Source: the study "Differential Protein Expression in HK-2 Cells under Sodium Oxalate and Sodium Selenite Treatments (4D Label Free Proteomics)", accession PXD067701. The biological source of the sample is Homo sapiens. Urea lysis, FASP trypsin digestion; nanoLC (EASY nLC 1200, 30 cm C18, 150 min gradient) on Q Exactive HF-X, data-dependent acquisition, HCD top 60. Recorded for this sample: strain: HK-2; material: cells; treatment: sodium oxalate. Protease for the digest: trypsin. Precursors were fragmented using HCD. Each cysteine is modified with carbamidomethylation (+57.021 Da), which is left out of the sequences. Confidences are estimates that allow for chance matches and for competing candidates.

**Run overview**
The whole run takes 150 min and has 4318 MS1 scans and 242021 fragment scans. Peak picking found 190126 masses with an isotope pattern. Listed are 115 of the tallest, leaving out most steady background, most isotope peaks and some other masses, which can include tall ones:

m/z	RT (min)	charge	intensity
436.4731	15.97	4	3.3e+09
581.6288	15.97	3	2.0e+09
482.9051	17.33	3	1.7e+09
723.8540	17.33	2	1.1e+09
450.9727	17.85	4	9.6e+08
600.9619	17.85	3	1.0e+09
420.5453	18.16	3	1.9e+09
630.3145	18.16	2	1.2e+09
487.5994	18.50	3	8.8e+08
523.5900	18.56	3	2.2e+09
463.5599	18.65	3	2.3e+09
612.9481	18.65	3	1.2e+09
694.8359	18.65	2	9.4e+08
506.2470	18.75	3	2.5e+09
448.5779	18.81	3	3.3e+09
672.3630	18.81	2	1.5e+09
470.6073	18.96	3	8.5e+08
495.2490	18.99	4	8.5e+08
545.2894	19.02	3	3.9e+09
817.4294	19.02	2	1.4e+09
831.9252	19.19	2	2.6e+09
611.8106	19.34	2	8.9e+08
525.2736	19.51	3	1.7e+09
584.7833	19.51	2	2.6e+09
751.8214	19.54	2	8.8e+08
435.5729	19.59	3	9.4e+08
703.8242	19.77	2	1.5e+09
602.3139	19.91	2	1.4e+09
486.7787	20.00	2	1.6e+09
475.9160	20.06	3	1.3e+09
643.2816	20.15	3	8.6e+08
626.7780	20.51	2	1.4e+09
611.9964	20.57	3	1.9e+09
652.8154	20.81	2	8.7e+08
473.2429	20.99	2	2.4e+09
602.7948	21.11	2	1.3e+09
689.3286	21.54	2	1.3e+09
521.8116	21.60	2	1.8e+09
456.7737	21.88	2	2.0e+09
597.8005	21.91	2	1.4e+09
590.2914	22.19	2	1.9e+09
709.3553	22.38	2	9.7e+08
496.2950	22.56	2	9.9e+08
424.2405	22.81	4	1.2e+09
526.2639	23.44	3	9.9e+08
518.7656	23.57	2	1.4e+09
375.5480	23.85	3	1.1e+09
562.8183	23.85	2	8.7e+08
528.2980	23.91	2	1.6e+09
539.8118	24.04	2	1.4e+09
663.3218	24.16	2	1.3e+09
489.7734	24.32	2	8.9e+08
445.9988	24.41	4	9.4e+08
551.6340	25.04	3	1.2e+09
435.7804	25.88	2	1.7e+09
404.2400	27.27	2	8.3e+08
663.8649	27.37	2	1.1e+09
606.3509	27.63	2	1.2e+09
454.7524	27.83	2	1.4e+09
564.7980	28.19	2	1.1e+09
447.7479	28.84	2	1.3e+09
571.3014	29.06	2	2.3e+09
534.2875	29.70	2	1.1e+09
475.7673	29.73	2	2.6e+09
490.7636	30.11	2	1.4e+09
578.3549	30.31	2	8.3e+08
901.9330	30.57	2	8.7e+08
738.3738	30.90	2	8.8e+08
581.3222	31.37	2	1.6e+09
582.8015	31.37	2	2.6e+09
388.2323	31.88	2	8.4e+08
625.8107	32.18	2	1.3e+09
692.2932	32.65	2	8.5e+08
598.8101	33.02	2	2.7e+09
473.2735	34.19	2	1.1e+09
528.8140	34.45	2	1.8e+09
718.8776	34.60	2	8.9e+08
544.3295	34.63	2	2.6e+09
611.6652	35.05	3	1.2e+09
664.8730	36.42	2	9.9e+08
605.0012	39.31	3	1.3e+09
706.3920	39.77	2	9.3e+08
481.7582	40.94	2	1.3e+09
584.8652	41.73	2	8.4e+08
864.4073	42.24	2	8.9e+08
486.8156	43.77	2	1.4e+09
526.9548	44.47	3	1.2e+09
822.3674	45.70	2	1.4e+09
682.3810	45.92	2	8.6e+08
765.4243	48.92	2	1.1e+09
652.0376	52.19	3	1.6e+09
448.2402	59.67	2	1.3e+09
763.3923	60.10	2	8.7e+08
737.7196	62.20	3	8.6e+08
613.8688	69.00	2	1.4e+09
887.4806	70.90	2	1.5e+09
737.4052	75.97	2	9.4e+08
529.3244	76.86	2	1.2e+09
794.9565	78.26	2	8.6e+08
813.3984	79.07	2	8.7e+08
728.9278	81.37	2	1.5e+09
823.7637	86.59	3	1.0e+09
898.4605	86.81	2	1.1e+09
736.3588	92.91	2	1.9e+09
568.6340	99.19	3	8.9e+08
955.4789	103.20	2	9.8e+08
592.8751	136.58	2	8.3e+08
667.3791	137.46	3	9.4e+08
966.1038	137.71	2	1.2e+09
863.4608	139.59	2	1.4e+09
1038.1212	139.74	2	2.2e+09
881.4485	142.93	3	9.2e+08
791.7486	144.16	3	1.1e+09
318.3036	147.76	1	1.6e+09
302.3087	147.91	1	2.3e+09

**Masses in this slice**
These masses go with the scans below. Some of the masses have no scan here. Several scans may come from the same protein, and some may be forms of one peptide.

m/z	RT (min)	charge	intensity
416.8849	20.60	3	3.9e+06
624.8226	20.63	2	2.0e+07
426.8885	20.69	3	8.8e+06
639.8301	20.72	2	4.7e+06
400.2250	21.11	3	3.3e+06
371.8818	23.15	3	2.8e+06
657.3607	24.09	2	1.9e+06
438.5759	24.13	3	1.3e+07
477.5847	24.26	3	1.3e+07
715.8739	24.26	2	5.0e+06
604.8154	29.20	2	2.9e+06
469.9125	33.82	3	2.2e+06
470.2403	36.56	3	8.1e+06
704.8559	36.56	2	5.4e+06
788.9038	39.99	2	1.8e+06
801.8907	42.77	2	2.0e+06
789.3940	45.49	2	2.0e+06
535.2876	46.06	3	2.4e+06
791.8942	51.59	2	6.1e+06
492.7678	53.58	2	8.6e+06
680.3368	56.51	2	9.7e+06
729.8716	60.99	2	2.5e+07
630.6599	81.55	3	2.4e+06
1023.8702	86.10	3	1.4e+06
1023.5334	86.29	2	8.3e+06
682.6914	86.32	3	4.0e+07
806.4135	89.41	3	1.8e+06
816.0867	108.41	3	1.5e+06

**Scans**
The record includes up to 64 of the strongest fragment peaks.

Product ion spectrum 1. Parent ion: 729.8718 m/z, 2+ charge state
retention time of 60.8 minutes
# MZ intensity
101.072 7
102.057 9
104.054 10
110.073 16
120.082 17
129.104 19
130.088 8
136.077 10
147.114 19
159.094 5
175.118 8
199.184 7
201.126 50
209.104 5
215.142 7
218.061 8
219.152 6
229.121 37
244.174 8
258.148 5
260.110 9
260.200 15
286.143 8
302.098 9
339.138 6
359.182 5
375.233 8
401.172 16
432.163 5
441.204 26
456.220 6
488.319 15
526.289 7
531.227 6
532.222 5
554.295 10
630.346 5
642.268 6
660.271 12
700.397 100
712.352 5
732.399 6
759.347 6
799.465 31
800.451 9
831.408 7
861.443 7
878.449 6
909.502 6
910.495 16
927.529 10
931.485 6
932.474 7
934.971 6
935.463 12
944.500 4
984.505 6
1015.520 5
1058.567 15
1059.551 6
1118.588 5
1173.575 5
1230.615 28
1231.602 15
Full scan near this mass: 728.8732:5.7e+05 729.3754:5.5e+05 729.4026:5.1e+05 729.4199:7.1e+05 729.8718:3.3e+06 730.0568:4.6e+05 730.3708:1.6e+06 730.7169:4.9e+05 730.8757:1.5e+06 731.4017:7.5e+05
Fragment annotation: 147.114 is y1 +K | 260.200 is y2 +I | 375.233 is y3 +D | 488.319 is y4 +L | 700.397 is y6 +PD | 799.465 is y7 +V | 927.529 is y8 +Q | 1058.567 is y9 +M | 1230.615 is y11 +GD | 229.121 is b2 +VE | 286.143 is b3 +G | 401.172 is b4 +D | 660.271 is b6 +MQ | 759.347 is b7 +V | 129.104 is y1-H2O | 130.088 is y1-NH3 | 909.502 is y8-H2O | 910.495 is y8-NH3 | 642.268 is b6-H2O | 201.126 is a2 | 258.148 is a3 | 260.110 is internal-MQ | 359.182 is internal-MQV | 432.163 is internal-GDMQ | 441.204 is internal-PDLD | 101.072 is imm Q | 102.057 is imm E | 104.054 is imm M
Sequence: VEGDMQVPDLDIK (0.99)

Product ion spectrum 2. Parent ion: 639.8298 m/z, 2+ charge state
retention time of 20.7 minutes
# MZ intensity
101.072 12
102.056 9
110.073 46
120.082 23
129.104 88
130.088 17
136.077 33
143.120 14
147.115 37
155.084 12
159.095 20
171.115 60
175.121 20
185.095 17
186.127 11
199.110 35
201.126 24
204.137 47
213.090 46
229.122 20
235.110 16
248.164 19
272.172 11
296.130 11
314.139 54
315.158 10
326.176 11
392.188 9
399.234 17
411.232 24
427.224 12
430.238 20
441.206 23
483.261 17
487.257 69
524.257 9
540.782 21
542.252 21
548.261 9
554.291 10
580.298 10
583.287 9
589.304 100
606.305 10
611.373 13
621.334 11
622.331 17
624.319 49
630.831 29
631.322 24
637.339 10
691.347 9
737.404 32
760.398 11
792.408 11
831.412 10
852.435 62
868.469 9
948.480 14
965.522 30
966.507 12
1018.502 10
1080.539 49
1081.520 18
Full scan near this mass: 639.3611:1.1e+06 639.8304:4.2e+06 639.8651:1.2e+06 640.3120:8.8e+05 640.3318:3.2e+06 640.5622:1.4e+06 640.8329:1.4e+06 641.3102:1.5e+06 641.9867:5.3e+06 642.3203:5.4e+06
Fragment annotation: 147.115 is y1 +K | 204.137 is y2 +G | 430.238 is y4 +PE | 487.257 is y5 +G | 624.319 is y6 +H | 737.404 is y7 +I | 852.435 is y8 +D | 965.522 is y9 +I | 483.261 is y9^2 | 1080.539 is y10 +D | 540.782 is y10^2 | 589.304 is y11^2 +P | 199.110 is b2 +TP | 314.139 is b3 +D | 427.224 is b4 +I | 542.252 is b5 +D | 792.408 is b7 +IH | 129.104 is y1-H2O | 130.088 is y1-NH3 | 186.127 is y2-H2O | 606.305 is y6-H2O | 580.298 is y11-H2O^2 | 296.130 is b3-H2O | 831.412 is b8-H2O | 171.115 is a2 | 631.322 is precursor-NH3^2 | 155.084 is internal-GP | 185.095 is internal-PD-CO | 201.126 is internal-DI-CO | 213.090 is internal-PD | 229.122 is internal-DI | 326.176 is internal-PDI | 441.206 is internal-PDID | 554.291 is internal-PDIDI | 691.347 is internal-PDIDIH | 102.056 is imm E | 110.073 is imm H
Sequence: TPDIDIHGPEGK (0.99)

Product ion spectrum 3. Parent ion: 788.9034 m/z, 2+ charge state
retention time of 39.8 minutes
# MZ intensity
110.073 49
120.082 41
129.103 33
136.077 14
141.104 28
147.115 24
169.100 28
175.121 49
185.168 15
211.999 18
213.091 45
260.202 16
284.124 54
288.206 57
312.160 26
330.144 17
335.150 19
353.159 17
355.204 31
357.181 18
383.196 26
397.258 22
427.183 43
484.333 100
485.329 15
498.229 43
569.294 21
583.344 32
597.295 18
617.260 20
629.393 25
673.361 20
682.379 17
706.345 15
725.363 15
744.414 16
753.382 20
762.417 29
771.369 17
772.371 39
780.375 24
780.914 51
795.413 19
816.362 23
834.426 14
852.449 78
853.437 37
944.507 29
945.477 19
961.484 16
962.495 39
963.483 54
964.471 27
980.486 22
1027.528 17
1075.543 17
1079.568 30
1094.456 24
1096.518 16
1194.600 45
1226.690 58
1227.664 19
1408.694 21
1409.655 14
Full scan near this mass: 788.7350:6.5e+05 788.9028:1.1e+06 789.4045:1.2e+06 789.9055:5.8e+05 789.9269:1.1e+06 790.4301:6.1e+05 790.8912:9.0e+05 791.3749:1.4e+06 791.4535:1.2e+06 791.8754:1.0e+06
Fragment annotation: 147.115 is y1 +K | 260.202 is y2 +L | 397.258 is y3 +H | 583.344 is y4 +W | 795.413 is y6 +PD | 852.449 is y7 +G | 980.486 is y8 +Q | 1079.568 is y9 +V | 1194.600 is y10 +D | 1408.694 is y12 +DV | 753.382 is y13^2 +P | 169.100 is b2 +AP | 284.124 is b3 +D | 383.196 is b4 +V | 498.229 is b5 +D | 597.295 is b6 +V | 725.363 is b7 +Q | 129.103 is y1-H2O | 834.426 is y7-H2O | 962.495 is y8-H2O | 963.483 is y8-NH3 | 141.104 is a2 | 355.204 is a4 | 780.375 is precursor-NH3^2 | 312.160 is internal-PDV | 110.073 is imm H
Sequence: APDVDVQGPDWHLK (0.99)

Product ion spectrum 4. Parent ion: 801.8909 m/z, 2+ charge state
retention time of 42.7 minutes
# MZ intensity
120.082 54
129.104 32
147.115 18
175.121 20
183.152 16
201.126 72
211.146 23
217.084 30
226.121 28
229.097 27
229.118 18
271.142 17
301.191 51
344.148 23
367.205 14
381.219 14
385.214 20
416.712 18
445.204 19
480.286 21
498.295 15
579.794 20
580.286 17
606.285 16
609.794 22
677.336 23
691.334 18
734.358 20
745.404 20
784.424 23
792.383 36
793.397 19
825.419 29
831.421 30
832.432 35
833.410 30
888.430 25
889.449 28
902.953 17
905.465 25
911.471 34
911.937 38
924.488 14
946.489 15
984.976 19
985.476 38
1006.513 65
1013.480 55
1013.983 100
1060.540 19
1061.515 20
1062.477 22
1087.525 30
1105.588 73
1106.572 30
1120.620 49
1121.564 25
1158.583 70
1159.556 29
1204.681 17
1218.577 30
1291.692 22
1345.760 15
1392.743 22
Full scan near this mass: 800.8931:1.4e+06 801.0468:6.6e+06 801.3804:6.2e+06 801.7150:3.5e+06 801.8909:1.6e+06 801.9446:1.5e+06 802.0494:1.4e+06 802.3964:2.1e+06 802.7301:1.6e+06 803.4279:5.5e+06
Fragment annotation: 147.115 is y1 +K | 606.285 is y6 | 833.410 is y8 +NI | 946.489 is y9 +I | 1061.515 is y10 +D | 1158.583 is y11 +P | 579.794 is y11^2 | 229.118 is b2 +DI | 344.148 is b3 +D | 445.204 is b4 +T | 129.104 is y1-H2O | 201.126 is a2
Sequence: DIDTPDINIEGSEGK (0.99)

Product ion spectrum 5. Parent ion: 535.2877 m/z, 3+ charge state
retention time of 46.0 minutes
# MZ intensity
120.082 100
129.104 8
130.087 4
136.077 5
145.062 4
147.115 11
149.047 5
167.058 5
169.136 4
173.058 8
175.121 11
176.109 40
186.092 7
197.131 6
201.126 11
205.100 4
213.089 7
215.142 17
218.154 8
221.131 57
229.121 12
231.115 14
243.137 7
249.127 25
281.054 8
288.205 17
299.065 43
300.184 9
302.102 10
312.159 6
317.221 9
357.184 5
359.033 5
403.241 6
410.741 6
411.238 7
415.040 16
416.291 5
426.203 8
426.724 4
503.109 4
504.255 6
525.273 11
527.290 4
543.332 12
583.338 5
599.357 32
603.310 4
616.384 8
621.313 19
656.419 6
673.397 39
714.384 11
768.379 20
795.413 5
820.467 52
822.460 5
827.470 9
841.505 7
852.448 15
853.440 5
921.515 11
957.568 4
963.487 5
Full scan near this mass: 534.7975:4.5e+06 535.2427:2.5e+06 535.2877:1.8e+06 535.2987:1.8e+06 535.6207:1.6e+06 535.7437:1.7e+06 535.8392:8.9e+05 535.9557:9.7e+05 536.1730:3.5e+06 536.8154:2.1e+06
Fragment annotation: 147.115 is y1 +K | 583.338 is y4 +WHL | 795.413 is y6 +PD | 852.448 is y7 +G | 426.724 is y7^2 | 197.131 is b2 +VP | 312.159 is b3 +D | 525.273 is b5 +VN | 129.104 is y1-H2O | 130.087 is y1-NH3 | 963.487 is y8-NH3 | 169.136 is a2
Sequence: VPDVNVQGPDWHLK (0.85)

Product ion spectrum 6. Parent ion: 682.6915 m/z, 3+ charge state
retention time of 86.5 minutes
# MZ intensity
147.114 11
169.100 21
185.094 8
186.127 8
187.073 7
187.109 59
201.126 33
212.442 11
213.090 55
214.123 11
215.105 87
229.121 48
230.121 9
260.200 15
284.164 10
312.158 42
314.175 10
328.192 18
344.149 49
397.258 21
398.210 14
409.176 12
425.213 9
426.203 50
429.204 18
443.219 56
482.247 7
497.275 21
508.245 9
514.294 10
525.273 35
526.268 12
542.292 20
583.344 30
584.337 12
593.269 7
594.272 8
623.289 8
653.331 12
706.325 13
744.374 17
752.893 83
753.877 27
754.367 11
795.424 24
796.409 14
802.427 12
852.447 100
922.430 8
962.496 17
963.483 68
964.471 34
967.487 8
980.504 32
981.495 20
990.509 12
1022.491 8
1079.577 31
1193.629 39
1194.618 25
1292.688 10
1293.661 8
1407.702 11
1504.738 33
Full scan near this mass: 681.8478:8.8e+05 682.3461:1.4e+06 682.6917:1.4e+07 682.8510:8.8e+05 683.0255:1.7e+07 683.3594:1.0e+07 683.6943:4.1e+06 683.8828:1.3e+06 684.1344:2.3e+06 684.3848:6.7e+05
Compared with scan 5, this peptide measures about 442.21 Da heavier. Shared peaks include that scan's y1, y4, y6 and y7. Moved by the same mass: that scan's b3 to 754.367 (b7 here), b5 to 967.487 (b9 here).
Fragment annotation: 147.114 is y1 +K | 260.200 is y2 +L | 397.258 is y3 +H | 583.344 is y4 +W | 795.424 is y6 +PD | 398.210 is y6^2 | 852.447 is y7 +G | 980.504 is y8 +Q | 1079.577 is y9 +V | 1193.629 is y10 +N | 1292.688 is y11 +V | 1407.702 is y12 +D | 752.893 is y13^2 +P | 802.427 is y14^2 +V | 215.105 is b2 +VD | 328.192 is b3 +I | 443.219 is b4 +D | 542.292 is b5 +V | 754.367 is b7 +PD | 967.487 is b9 +VN | 1194.618 is b11 +VQ | 962.496 is y8-H2O | 963.483 is y8-NH3 | 482.247 is y8-NH3^2 | 744.374 is y13-NH3^2 | 425.213 is b4-H2O | 187.109 is a2 | 514.294 is a5 | 185.094 is internal-PD-CO | 186.127 is internal-VN-CO | 201.126 is internal-DI-CO | 213.090 is internal-PD | 214.123 is internal-VN | 229.121 is internal-DI | 312.158 is internal-DVP | 344.149 is internal-DID | 426.203 is internal-PDVN | 525.273 is internal-PDVNV | 653.331 is internal-PDVNVQ
Sequence: VDIDVPDVNVQGPDWHLK (0.99)

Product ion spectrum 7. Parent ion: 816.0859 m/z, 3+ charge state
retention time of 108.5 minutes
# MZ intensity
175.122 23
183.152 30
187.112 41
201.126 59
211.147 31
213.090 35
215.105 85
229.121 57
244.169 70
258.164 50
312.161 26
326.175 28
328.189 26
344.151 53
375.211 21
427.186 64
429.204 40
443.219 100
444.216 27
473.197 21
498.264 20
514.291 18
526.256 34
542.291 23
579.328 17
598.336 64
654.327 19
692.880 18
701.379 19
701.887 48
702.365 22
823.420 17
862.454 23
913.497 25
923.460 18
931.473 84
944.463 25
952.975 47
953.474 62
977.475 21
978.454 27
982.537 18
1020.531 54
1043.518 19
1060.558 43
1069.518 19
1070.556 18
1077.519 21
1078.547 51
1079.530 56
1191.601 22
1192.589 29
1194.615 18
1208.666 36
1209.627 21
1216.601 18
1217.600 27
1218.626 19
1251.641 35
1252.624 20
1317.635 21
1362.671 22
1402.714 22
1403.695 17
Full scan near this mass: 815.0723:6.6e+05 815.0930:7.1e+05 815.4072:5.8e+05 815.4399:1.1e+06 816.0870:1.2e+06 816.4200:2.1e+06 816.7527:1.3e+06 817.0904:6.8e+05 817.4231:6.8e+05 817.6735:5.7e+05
Fragment annotation: 244.169 is y2 +PK | 375.211 is y3 +M | 982.537 is y7 | 1194.615 is y9 +PD | 1251.641 is y10 +G | 952.975 is y16^2 | 215.105 is b2 +VD | 328.189 is b3 +I | 443.219 is b4 +D | 542.291 is b5 +V | 1252.624 is b12 | 1362.671 is y11-NH3 | 944.463 is y16-NH3^2 | 187.112 is a2 | 514.291 is a5 | 312.161 is internal-DVP | 344.151 is internal-DID | 427.186 is internal-DVPD | 429.204 is internal-DVDV | 526.256 is internal-PDVDV | 953.474 is y16^2 isotope
Sequence: VDIDVPDVDVQGPDWHLK[Carbamyl]MPK (0.40)

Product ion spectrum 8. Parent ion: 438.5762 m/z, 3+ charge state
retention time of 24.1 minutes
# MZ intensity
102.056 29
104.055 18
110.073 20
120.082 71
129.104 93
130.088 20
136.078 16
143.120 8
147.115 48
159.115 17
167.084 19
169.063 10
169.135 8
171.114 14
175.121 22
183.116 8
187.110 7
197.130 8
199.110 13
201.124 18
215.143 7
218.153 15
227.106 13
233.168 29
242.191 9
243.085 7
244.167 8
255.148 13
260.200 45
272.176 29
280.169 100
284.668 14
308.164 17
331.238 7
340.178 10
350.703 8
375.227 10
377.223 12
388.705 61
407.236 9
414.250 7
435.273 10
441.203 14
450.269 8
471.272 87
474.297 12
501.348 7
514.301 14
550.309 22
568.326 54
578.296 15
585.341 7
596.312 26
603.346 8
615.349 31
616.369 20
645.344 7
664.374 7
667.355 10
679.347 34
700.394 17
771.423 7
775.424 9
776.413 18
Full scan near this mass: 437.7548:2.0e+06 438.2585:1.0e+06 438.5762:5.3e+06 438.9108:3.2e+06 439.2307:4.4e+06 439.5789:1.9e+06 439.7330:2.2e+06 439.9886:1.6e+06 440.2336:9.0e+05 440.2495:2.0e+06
Fragment annotation: 147.115 is y1 +K | 260.200 is y2 +I | 375.227 is y3 +D | 474.297 is y4 +V | 603.346 is y5 +E | 700.394 is y6 +P | 350.703 is y6^2 | 771.423 is y7 +A | 450.269 is y8^2 +K | 129.104 is y1-H2O | 130.088 is y1-NH3 | 242.191 is y2-H2O | 169.063 is b2-H2O | 596.312 is b6-H2O | 102.056 is a1
Sequence: EGDLKAPEVDIK (0.99)

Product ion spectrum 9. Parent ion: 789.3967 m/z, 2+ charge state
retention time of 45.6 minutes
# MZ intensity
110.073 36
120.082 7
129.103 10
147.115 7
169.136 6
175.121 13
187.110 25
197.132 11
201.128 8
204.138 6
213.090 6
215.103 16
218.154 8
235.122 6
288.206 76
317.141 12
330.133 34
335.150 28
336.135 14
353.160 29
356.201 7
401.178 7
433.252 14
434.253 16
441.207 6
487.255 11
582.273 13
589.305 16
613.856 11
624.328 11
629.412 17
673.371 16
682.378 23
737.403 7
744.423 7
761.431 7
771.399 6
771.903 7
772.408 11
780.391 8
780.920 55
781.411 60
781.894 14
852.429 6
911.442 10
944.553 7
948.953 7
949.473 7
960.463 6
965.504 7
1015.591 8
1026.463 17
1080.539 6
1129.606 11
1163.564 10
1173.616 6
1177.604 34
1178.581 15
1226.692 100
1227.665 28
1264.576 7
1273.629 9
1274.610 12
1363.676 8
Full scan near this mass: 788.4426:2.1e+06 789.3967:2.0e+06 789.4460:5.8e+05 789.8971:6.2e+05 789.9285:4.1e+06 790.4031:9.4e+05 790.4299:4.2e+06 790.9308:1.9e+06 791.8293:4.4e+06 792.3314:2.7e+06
Fragment annotation: 147.115 is y1 +K | 218.154 is y2 +A | 487.255 is y5 +GPD | 624.328 is y6 +H | 737.403 is y7 +I | 852.429 is y8 +D | 965.504 is y9 +I | 1080.539 is y10 +D | 1177.604 is y11 +P | 589.305 is y11^2 | 1363.676 is y13 +DA | 215.103 is b2 +DV | 330.133 is b3 +D | 401.178 is b4 +A | 129.103 is y1-H2O | 201.128 is y2-NH3 | 187.110 is a2 | 780.391 is precursor-H2O^2 | 441.207 is internal-PDID | 110.073 is imm H
Sequence: DVDAPDIDIHGPDAK (0.90)

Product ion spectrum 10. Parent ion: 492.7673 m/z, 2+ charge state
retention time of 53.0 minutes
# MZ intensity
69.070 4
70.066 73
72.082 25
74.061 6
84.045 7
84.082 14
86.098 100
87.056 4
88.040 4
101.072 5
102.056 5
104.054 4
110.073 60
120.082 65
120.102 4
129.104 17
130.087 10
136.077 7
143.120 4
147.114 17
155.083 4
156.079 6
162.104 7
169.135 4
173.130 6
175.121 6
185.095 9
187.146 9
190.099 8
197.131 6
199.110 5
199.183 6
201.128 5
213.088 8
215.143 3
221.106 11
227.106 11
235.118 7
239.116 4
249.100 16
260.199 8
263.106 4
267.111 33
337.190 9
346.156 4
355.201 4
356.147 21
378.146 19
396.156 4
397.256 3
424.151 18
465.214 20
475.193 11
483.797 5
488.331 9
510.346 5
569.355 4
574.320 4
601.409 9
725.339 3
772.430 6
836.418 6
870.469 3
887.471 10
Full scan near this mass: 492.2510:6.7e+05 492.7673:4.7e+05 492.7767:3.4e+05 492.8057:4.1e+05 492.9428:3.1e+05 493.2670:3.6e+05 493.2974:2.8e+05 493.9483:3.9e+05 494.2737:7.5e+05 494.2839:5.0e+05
Fragment annotation: 147.114 is y1 +K | 260.199 is y2 +L | 397.256 is y3 +H | 510.346 is y4 +L | 772.430 is y6 +FD | 887.471 is y7 +D | 213.088 is b2 +PD | 475.193 is b4 +FD | 725.339 is b6 +LH | 129.104 is y1-H2O | 130.087 is y1-NH3 | 185.095 is a2 | 263.106 is internal-DF | 70.066 is imm P | 84.082 is imm K-NH3 | 86.098 is imm L/I | 88.040 is imm D | 110.073 is imm H | 120.082 is imm F
Sequence: PDFDLHLK (0.80)

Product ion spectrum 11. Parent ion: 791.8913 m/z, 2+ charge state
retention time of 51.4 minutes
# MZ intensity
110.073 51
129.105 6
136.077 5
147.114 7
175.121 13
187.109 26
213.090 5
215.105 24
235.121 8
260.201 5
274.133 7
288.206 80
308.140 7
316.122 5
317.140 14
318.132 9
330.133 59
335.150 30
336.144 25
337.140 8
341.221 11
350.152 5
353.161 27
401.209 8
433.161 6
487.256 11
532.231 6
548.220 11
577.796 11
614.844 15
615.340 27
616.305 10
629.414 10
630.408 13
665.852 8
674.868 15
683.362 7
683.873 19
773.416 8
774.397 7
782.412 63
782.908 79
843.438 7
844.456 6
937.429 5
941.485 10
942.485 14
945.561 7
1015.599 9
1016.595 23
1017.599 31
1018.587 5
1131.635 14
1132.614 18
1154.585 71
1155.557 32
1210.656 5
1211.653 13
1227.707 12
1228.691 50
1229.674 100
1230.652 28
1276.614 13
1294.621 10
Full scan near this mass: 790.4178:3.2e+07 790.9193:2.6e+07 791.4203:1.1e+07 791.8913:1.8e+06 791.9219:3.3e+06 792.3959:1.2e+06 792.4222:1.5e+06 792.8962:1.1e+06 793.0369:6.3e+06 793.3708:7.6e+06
Fragment annotation: 147.114 is y1 +K | 487.256 is y5 | 616.305 is y6 +E | 843.438 is y8 +NI | 1154.585 is y11 +PDV | 577.796 is y11^2 | 215.105 is b2 +DV | 330.133 is b3 +D | 129.105 is y1-H2O | 187.109 is a2
Sequence: DVDVPDVNIEGPDAK (0.99)

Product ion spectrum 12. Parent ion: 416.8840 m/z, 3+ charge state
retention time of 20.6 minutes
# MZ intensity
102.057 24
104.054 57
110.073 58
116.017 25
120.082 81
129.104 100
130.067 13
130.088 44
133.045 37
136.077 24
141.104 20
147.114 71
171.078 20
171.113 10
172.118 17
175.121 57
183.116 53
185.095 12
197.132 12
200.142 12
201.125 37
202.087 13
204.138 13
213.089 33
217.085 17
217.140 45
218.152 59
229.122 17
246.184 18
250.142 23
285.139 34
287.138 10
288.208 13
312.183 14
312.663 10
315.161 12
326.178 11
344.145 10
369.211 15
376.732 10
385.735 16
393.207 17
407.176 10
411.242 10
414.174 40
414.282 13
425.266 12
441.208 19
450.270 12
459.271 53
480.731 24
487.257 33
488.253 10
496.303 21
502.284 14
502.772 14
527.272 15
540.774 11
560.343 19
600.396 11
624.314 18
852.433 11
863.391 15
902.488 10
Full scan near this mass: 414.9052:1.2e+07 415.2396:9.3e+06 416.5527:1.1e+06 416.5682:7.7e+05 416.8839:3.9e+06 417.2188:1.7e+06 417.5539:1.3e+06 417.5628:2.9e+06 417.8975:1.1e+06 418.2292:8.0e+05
Against scan 9, this peptide measures about 329.15 Da lighter. Recurring here: that scan's y1, y2, y5, y6 and y8.
Fragment annotation: 147.114 is y1 +K | 218.152 is y2 +A | 487.257 is y5 +GPD | 624.314 is y6 +H | 312.663 is y6^2 | 369.211 is y7^2 +I | 852.433 is y8 +D | 540.774 is y10^2 +DI | 393.207 is y11^3 +P | 129.104 is y1-H2O | 130.088 is y1-NH3 | 200.142 is y2-H2O | 201.125 is y2-NH3 | 141.104 is a2 | 110.073 is imm H
Sequence: APDIDIHGPDAK (0.99)

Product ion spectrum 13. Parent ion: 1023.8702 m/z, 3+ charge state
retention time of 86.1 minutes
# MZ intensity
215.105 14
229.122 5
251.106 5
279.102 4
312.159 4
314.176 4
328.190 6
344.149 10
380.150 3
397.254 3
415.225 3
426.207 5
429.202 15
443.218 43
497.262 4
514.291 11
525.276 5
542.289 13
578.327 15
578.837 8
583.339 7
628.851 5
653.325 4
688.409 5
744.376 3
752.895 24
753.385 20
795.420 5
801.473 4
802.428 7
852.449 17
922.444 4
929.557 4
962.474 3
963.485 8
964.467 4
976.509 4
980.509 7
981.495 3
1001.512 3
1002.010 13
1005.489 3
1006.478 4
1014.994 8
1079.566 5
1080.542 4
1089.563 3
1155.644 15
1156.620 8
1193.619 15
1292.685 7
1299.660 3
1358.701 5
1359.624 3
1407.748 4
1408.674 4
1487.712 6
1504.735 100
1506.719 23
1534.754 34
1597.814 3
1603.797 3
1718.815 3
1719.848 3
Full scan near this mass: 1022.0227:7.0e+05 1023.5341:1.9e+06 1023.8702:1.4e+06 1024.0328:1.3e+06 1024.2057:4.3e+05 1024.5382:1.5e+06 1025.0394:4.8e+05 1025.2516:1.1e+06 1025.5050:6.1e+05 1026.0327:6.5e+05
Fragment annotation: 397.254 is y3 +HLK | 583.339 is y4 +W | 795.420 is y6 +PD | 852.449 is y7 +G | 980.509 is y8 +Q | 1079.566 is y9 +V | 1408.674 is y12 +DVD | 753.385 is y13^2 +P | 1719.848 is y15 +DV | 962.474 is y8-H2O | 963.485 is y8-NH3 | 1487.712 is y13-H2O | 744.376 is y13-H2O^2 | 1014.994 is y18-H2O^2
Sequence: GPEVDIKGPKVDIDVPDVDVQGPDWHLK with an M+2 precursor (0.85) / GPEVDIKGPKVDIDVPDVDVQ[Deamidated]GPDWHLK with an M+1 precursor (0.05)

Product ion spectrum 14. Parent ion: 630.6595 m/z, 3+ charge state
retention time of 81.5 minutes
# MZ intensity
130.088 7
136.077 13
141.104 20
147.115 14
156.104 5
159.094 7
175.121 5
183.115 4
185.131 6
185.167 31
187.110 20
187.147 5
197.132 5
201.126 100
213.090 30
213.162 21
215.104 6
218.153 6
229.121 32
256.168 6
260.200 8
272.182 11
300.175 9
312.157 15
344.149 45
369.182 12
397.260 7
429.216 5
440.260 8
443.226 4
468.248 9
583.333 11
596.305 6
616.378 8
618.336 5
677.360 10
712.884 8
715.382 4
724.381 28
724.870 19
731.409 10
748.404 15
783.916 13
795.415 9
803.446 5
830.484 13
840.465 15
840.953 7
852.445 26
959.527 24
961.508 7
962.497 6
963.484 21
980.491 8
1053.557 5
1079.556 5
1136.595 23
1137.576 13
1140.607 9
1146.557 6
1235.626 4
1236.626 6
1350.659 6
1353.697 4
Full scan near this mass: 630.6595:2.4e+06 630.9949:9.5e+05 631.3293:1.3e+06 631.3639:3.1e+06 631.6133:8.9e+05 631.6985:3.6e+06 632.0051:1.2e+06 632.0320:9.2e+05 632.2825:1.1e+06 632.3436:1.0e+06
Fragment annotation: 147.115 is y1 +K | 260.200 is y2 +L | 397.260 is y3 +H | 583.333 is y4 +W | 795.415 is y6 +PD | 852.445 is y7 +G | 980.491 is y8 +Q | 1136.595 is y10 +GV | 618.336 is y11^2 +V | 724.381 is y13^2 +PD | 229.121 is b2 +DI | 344.149 is b3 +D | 130.088 is y1-NH3 | 962.497 is y8-H2O | 963.484 is y8-NH3 | 715.382 is y13-H2O^2 | 201.126 is a2 | 187.110 is internal-DV-CO | 197.132 is internal-VP | 213.090 is internal-PD | 215.104 is internal-DV | 256.168 is internal-VGV | 312.157 is internal-DVP | 369.182 is internal-PDVG | 468.248 is internal-PDVGV | 159.094 is imm W
Sequence: DIDVPDVGVQGPDWHLK (0.99)

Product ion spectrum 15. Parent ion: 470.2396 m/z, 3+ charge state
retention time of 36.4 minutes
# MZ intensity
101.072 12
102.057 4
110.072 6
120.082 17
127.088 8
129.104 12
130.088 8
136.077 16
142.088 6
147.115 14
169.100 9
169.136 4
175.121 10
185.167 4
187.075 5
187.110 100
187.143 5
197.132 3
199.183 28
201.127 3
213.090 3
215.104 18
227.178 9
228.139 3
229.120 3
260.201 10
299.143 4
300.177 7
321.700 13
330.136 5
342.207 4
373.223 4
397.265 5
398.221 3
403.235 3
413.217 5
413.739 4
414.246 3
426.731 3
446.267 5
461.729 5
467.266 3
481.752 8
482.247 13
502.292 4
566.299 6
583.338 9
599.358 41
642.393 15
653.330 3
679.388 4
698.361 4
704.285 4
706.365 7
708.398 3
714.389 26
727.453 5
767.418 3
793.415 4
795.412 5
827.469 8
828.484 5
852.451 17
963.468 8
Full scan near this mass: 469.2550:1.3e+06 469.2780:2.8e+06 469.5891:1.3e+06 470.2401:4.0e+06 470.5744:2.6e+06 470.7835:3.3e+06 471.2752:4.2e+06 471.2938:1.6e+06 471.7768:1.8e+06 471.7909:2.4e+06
Relative to scan 3, the neutral mass is about 168.10 Da lighter. Recurring here: that scan's y1, y2, y3, y4, y6 and y7. Shifted by that mass: that scan's b4 to 215.104 (b2 here), b5 to 330.136 (b3 here).
Fragment annotation: 147.115 is y1 +K | 260.201 is y2 +L | 397.265 is y3 +H | 583.338 is y4 +W | 698.361 is y5 +D | 795.412 is y6 +P | 398.221 is y6^2 | 852.451 is y7 +G | 426.731 is y7^2 | 215.104 is b2 +DV | 330.136 is b3 +D | 129.104 is y1-H2O | 130.088 is y1-NH3 | 566.299 is y4-NH3 | 963.468 is y8-NH3 | 481.752 is y8-H2O^2 | 482.247 is y8-NH3^2 | 187.110 is a2 | 101.072 is imm Q | 110.072 is imm H
Sequence: DVDVQGPDWHLK (0.99)

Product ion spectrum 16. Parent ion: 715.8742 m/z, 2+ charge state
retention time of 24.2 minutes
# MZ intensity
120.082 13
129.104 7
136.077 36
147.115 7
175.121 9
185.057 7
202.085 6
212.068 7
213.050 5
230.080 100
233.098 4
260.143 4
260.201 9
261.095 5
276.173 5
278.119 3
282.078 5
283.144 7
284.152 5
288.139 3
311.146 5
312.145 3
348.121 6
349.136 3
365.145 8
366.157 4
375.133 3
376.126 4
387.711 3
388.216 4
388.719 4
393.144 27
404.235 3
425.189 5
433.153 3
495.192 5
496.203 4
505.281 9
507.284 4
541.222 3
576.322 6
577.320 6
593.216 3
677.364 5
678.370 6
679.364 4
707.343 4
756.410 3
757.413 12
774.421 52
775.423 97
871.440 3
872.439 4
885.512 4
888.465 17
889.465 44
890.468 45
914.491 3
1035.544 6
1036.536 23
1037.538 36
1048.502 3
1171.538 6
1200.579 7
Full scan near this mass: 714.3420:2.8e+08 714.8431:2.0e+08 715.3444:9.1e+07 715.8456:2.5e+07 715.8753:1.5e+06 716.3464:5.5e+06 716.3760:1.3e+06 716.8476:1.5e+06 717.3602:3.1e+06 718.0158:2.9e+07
Fragment annotation: 147.115 is y1 +K | 260.201 is y2 +I | 757.413 is y7 | 885.512 is y8 +K | 261.095 is b2 +ME | 1171.538 is b11 | 129.104 is y1-H2O | 577.320 is y11-NH3^2 | 233.098 is a2 | 707.343 is precursor-NH3^2
Sequence: MEGDLKGPEVDIK (0.90)

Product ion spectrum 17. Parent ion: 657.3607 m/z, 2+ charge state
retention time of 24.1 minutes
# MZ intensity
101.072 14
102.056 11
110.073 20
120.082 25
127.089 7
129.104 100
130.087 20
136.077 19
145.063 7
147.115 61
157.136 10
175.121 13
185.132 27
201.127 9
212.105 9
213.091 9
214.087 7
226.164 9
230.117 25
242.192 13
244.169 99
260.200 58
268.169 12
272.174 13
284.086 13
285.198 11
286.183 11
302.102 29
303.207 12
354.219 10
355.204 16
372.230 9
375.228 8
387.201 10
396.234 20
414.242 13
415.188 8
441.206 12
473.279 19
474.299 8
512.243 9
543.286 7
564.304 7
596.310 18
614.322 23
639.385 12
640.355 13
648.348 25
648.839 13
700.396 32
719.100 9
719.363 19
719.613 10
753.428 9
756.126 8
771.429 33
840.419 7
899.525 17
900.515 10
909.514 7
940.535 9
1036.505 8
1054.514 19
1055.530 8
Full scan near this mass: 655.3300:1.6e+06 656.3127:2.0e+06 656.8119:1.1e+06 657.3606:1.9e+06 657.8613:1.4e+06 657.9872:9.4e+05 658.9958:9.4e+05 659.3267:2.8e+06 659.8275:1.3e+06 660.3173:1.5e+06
The same neutral mass as scan 8, at another charge and at about the same time. Shared peaks include scan 8's y1, y2, y3, y4, y6 and y7.
Fragment annotation: 147.115 is y1 +K | 260.200 is y2 +I | 375.228 is y3 +D | 474.299 is y4 +V | 700.396 is y6 +PE | 771.429 is y7 +A | 899.525 is y8 +K | 302.102 is b3 +EGD | 415.188 is b4 +L | 543.286 is b5 +K | 614.322 is b6 +A | 840.419 is b8 +PE | 1054.514 is b10 +VD | 129.104 is y1-H2O | 130.087 is y1-NH3 | 753.428 is y7-H2O | 596.310 is b6-H2O | 1036.505 is b10-H2O | 102.056 is a1 | 648.348 is precursor-H2O^2 | 648.839 is precursor-NH3^2 | 414.242 is internal-GDLK | 441.206 is internal-PEVD
Sequence: EGDLKAPEVDIK (0.99)

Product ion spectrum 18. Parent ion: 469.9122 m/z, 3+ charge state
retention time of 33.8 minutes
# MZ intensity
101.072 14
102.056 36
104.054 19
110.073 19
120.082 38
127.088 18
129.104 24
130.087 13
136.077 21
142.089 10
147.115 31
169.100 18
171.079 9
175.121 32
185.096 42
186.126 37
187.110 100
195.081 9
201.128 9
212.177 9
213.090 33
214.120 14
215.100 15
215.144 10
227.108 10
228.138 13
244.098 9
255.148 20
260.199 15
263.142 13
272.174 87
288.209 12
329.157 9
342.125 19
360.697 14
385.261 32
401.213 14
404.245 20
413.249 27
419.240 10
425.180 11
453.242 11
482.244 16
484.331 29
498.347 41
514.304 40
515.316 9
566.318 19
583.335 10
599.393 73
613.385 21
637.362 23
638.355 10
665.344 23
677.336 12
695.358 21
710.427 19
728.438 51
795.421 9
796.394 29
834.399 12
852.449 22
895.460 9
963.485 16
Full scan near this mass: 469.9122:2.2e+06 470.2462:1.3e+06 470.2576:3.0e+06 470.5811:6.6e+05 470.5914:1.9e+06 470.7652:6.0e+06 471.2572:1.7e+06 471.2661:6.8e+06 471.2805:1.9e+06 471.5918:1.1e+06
Relative to scan 5, this peptide measures about 196.13 Da lighter. The peaks in common include scan 5's y1, y4, y6 and y7.
Fragment annotation: 147.115 is y1 +K | 260.199 is y2 +L | 583.335 is y4 +WH | 795.421 is y6 +PD | 852.449 is y7 +G | 215.100 is b2 +DV | 129.104 is y1-H2O | 130.087 is y1-NH3 | 566.318 is y4-NH3 | 963.485 is y8-NH3 | 482.244 is y8-NH3^2 | 187.110 is a2 | 101.072 is imm Q | 110.073 is imm H
Sequence: DVNVQGPDWHLK (0.85)

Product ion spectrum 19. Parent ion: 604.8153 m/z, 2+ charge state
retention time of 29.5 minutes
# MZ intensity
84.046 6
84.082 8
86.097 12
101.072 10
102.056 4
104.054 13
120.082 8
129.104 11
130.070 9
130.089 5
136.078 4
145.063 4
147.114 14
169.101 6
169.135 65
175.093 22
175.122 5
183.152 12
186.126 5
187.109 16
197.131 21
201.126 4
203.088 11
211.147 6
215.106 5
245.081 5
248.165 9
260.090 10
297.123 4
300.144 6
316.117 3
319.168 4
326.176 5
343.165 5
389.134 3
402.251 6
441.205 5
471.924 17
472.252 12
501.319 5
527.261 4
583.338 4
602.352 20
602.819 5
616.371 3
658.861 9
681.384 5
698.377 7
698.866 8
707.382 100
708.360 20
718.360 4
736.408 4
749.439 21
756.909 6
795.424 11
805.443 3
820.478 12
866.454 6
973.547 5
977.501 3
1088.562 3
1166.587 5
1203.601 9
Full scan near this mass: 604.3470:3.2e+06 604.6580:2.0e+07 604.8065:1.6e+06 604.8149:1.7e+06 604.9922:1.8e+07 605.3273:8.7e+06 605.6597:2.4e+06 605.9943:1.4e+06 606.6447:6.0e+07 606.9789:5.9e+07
Fragment annotation: 147.114 is y1 +K | 583.338 is y4 +WHL | 698.377 is y5 +D | 795.424 is y6 +P | 866.454 is y7 +A | 215.106 is b2 +DV | 343.165 is b3 +Q | 129.104 is y1-H2O | 130.089 is y1-NH3 | 977.501 is y8-NH3 | 187.109 is a2 | 84.046 is imm Q-NH3 | 84.082 is imm K-NH3 | 86.097 is imm L/I | 101.072 is imm Q
Sequence: DVQAPDWHLK (0.75)

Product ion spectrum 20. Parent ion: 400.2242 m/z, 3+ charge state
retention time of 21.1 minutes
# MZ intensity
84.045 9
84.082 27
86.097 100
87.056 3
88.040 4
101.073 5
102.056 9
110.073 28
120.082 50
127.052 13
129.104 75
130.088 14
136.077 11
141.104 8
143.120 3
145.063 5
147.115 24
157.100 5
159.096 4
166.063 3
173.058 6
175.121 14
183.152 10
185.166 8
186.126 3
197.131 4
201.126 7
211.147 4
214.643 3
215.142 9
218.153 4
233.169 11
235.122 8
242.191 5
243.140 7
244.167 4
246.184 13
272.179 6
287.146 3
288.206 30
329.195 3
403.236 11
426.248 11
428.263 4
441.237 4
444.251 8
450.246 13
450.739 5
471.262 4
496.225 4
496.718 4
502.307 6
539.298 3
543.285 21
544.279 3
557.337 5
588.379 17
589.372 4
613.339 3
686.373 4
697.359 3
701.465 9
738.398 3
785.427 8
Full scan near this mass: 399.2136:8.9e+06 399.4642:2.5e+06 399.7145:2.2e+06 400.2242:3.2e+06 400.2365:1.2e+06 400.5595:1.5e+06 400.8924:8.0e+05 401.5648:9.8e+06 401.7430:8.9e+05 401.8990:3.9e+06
Fragment annotation: 175.121 is y1 +R | 288.206 is y2 +I | 403.236 is y3 +D | 502.307 is y4 +V | 785.427 is y7 +GPE | 173.058 is b2 +GD | 471.262 is b5 +LKG | 697.359 is b7 +PE | 243.140 is y4-NH3^2 | 613.339 is y5-H2O | 145.063 is a2 | 84.045 is imm E-H2O | 84.082 is imm K-NH3 | 86.097 is imm L/I | 88.040 is imm D | 102.056 is imm E
Sequence: GDLKGPEVDIR (0.99)

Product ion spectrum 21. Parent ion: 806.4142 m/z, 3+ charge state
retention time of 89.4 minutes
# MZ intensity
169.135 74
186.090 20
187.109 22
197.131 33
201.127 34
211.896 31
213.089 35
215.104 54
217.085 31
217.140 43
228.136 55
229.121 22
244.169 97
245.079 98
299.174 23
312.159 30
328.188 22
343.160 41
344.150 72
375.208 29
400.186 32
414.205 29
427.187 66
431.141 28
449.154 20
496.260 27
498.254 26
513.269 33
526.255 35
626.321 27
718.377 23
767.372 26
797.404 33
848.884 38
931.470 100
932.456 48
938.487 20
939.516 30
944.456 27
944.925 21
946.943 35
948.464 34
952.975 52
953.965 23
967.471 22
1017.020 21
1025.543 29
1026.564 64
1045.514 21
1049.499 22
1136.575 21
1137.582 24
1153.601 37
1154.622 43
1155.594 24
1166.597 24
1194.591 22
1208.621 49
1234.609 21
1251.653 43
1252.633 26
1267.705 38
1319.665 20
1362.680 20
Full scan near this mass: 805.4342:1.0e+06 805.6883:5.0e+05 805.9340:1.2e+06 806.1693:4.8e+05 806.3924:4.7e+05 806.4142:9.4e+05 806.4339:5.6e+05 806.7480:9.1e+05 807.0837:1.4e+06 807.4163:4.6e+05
Fragment annotation: 244.169 is y2 +PK | 375.208 is y3 +M | 1251.653 is y10 | 626.321 is y10^2 | 797.404 is y13^2 +DVQ | 952.975 is y16^2 +PDV | 1045.514 is y18^2 +NA | 215.104 is b2 +VD | 328.188 is b3 +I | 513.269 is b5 +NA | 1234.609 is y10-NH3 | 1362.680 is y11-NH3 | 944.456 is y16-NH3^2 | 187.109 is a2 | 299.174 is internal-INA | 312.159 is internal-PDV | 343.160 is internal-DIN | 400.186 is internal-DVQG | 427.187 is internal-PDVD | 526.255 is internal-PDVDV
Sequence: VDINAPDVDVQGPDWHLK[Carbamyl]MPK (0.35)

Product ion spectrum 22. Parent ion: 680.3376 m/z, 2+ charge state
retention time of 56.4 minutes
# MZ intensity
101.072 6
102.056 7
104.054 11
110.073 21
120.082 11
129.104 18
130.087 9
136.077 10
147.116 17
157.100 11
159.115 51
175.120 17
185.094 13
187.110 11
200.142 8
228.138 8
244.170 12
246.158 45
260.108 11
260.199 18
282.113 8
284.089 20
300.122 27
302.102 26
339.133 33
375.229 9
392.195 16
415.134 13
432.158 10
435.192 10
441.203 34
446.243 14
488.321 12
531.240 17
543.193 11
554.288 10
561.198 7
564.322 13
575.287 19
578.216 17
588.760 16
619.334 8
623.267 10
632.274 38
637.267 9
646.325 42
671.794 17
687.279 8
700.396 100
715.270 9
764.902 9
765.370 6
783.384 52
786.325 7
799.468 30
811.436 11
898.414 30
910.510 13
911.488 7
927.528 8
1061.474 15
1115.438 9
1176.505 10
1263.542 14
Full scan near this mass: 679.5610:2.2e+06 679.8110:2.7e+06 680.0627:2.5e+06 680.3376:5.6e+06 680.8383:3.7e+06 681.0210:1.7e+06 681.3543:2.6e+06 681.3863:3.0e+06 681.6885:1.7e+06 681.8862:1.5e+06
Relative to scan 1, this peptide measures about 99.07 Da lighter. Shared peaks include that scan's y1, y2, y3, y4, y6, y7 and y8. Moved by the same mass: that scan's b4 to 302.102 (b3 here), b6 to 561.198 (b5 here).
Fragment annotation: 147.116 is y1 +K | 260.199 is y2 +I | 375.229 is y3 +D | 488.321 is y4 +L | 700.396 is y6 +PD | 799.468 is y7 +V | 927.528 is y8 +Q | 302.102 is b3 +EGD | 561.198 is b5 +MQ | 129.104 is y1-H2O | 130.087 is y1-NH3 | 910.510 is y8-NH3 | 284.089 is b3-H2O | 415.134 is b4-H2O | 543.193 is b5-H2O | 102.056 is a1 | 432.158 is internal-GDMQ | 441.203 is internal-PDLD | 554.288 is internal-PDLDI | 101.072 is imm Q | 104.054 is imm M
Sequence: EGDMQVPDLDIK (0.99)

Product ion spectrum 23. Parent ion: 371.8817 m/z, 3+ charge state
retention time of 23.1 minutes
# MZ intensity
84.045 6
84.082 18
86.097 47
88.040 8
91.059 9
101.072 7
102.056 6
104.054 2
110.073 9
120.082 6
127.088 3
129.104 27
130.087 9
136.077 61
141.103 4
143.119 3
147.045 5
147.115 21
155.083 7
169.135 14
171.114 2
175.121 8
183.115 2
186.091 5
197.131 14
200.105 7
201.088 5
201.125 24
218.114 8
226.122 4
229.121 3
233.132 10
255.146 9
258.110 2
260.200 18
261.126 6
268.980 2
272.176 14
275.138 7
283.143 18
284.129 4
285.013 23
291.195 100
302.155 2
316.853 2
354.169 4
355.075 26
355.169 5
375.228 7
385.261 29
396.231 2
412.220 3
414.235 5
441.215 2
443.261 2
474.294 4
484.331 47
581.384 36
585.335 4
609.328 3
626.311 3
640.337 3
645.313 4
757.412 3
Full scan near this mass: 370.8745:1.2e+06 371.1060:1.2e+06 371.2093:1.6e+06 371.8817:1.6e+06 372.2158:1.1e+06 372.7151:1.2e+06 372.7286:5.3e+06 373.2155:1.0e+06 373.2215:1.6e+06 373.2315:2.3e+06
Fragment annotation: 147.115 is y1 +K | 260.200 is y2 +I | 375.228 is y3 +D | 474.294 is y4 +V | 757.412 is y7 +GPE | 443.261 is y8^2 +K | 229.121 is b2 +DL | 414.235 is b4 +KG | 640.337 is b6 +PE | 129.104 is y1-H2O | 130.087 is y1-NH3 | 585.335 is y5-H2O | 396.231 is b4-H2O | 88.040 is a1 | 201.125 is a2 | 284.129 is internal-GPE | 412.220 is internal-KGPE | 84.045 is imm E-H2O | 84.082 is imm K-NH3 | 86.097 is imm L/I | 102.056 is imm E
Sequence: DLKGPEVDIK (0.50) / DLKGPEVDLK (0.50)

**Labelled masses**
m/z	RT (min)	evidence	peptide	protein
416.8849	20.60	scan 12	APDIDIHGPDAK	AHNAK
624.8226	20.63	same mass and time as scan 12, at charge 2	APDIDIHGPDAK	AHNAK
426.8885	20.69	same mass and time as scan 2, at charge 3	TPDIDIHGPEGK	AHNAK
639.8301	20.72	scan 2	TPDIDIHGPEGK	AHNAK
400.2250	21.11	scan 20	GDLKGPEVDIR	AHNAK
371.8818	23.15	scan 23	DLKGPEVDIK (I or L uncertain)	AHNAK
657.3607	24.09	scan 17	EGDLKAPEVDIK	AHNAK
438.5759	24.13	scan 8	EGDLKAPEVDIK	AHNAK
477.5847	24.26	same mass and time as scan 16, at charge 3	MEGDLKGPEVDIK	AHNAK
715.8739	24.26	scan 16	MEGDLKGPEVDIK	AHNAK
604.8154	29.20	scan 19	DVQAPDWHLK (uncertain)	AHNAK, if the peptide is right
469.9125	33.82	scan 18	DVNVQGPDWHLK	AHNAK
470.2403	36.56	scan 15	DVDVQGPDWHLK	AHNAK
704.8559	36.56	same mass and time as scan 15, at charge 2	DVDVQGPDWHLK	AHNAK
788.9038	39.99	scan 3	APDVDVQGPDWHLK	AHNAK
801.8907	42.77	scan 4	DIDTPDINIEGSEGK	AHNAK
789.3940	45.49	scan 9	DVDAPDIDIHGPDAK	AHNAK
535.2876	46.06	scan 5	VPDVNVQGPDWHLK	AHNAK
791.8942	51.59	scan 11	DVDVPDVNIEGPDAK	AHNAK
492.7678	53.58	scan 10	PDFDLHLK (uncertain)	AHNAK, if the peptide is right
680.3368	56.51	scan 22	EGDMQVPDLDIK	AHNAK
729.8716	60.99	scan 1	VEGDMQVPDLDIK	AHNAK
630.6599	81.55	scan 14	DIDVPDVGVQGPDWHLK	AHNAK
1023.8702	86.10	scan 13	GPEVDIKGPKVDIDVPDVDVQGPDWHLK with an M+2 precursor	AHNAK
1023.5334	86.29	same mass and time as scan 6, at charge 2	VDIDVPDVNVQGPDWHLK	AHNAK
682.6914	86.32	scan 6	VDIDVPDVNVQGPDWHLK	AHNAK
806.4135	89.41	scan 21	VDINAPDVDVQGPDWHLK[Carbamyl]MPK (only a guess)	AHNAK, if the peptide is right
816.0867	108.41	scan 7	VDIDVPDVDVQGPDWHLK[Carbamyl]MPK (only a guess)	AHNAK, if the peptide is right

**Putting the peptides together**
- Scans 1, 2, 3, 4, 5, 6, 8, 9, 11, 12, 13, 14, 15, 16, 17, 18, 20, 22 and 23: 18 peptides of Neuroblast differentiation-associated protein AHNAK (AHNAK, Q09666). These scans cover residues 2607-2616, 2876-2893, 2990-3000, 3005-3021, 3136-3149, 3187-3201, 3261-3275, 3713-3727, 3770-3782, 3898-3910, 4027-4038, 4100-4111 and 4160-4187 of its 5890 residues. Scans 7, 10, 19 and 21 may belong here too.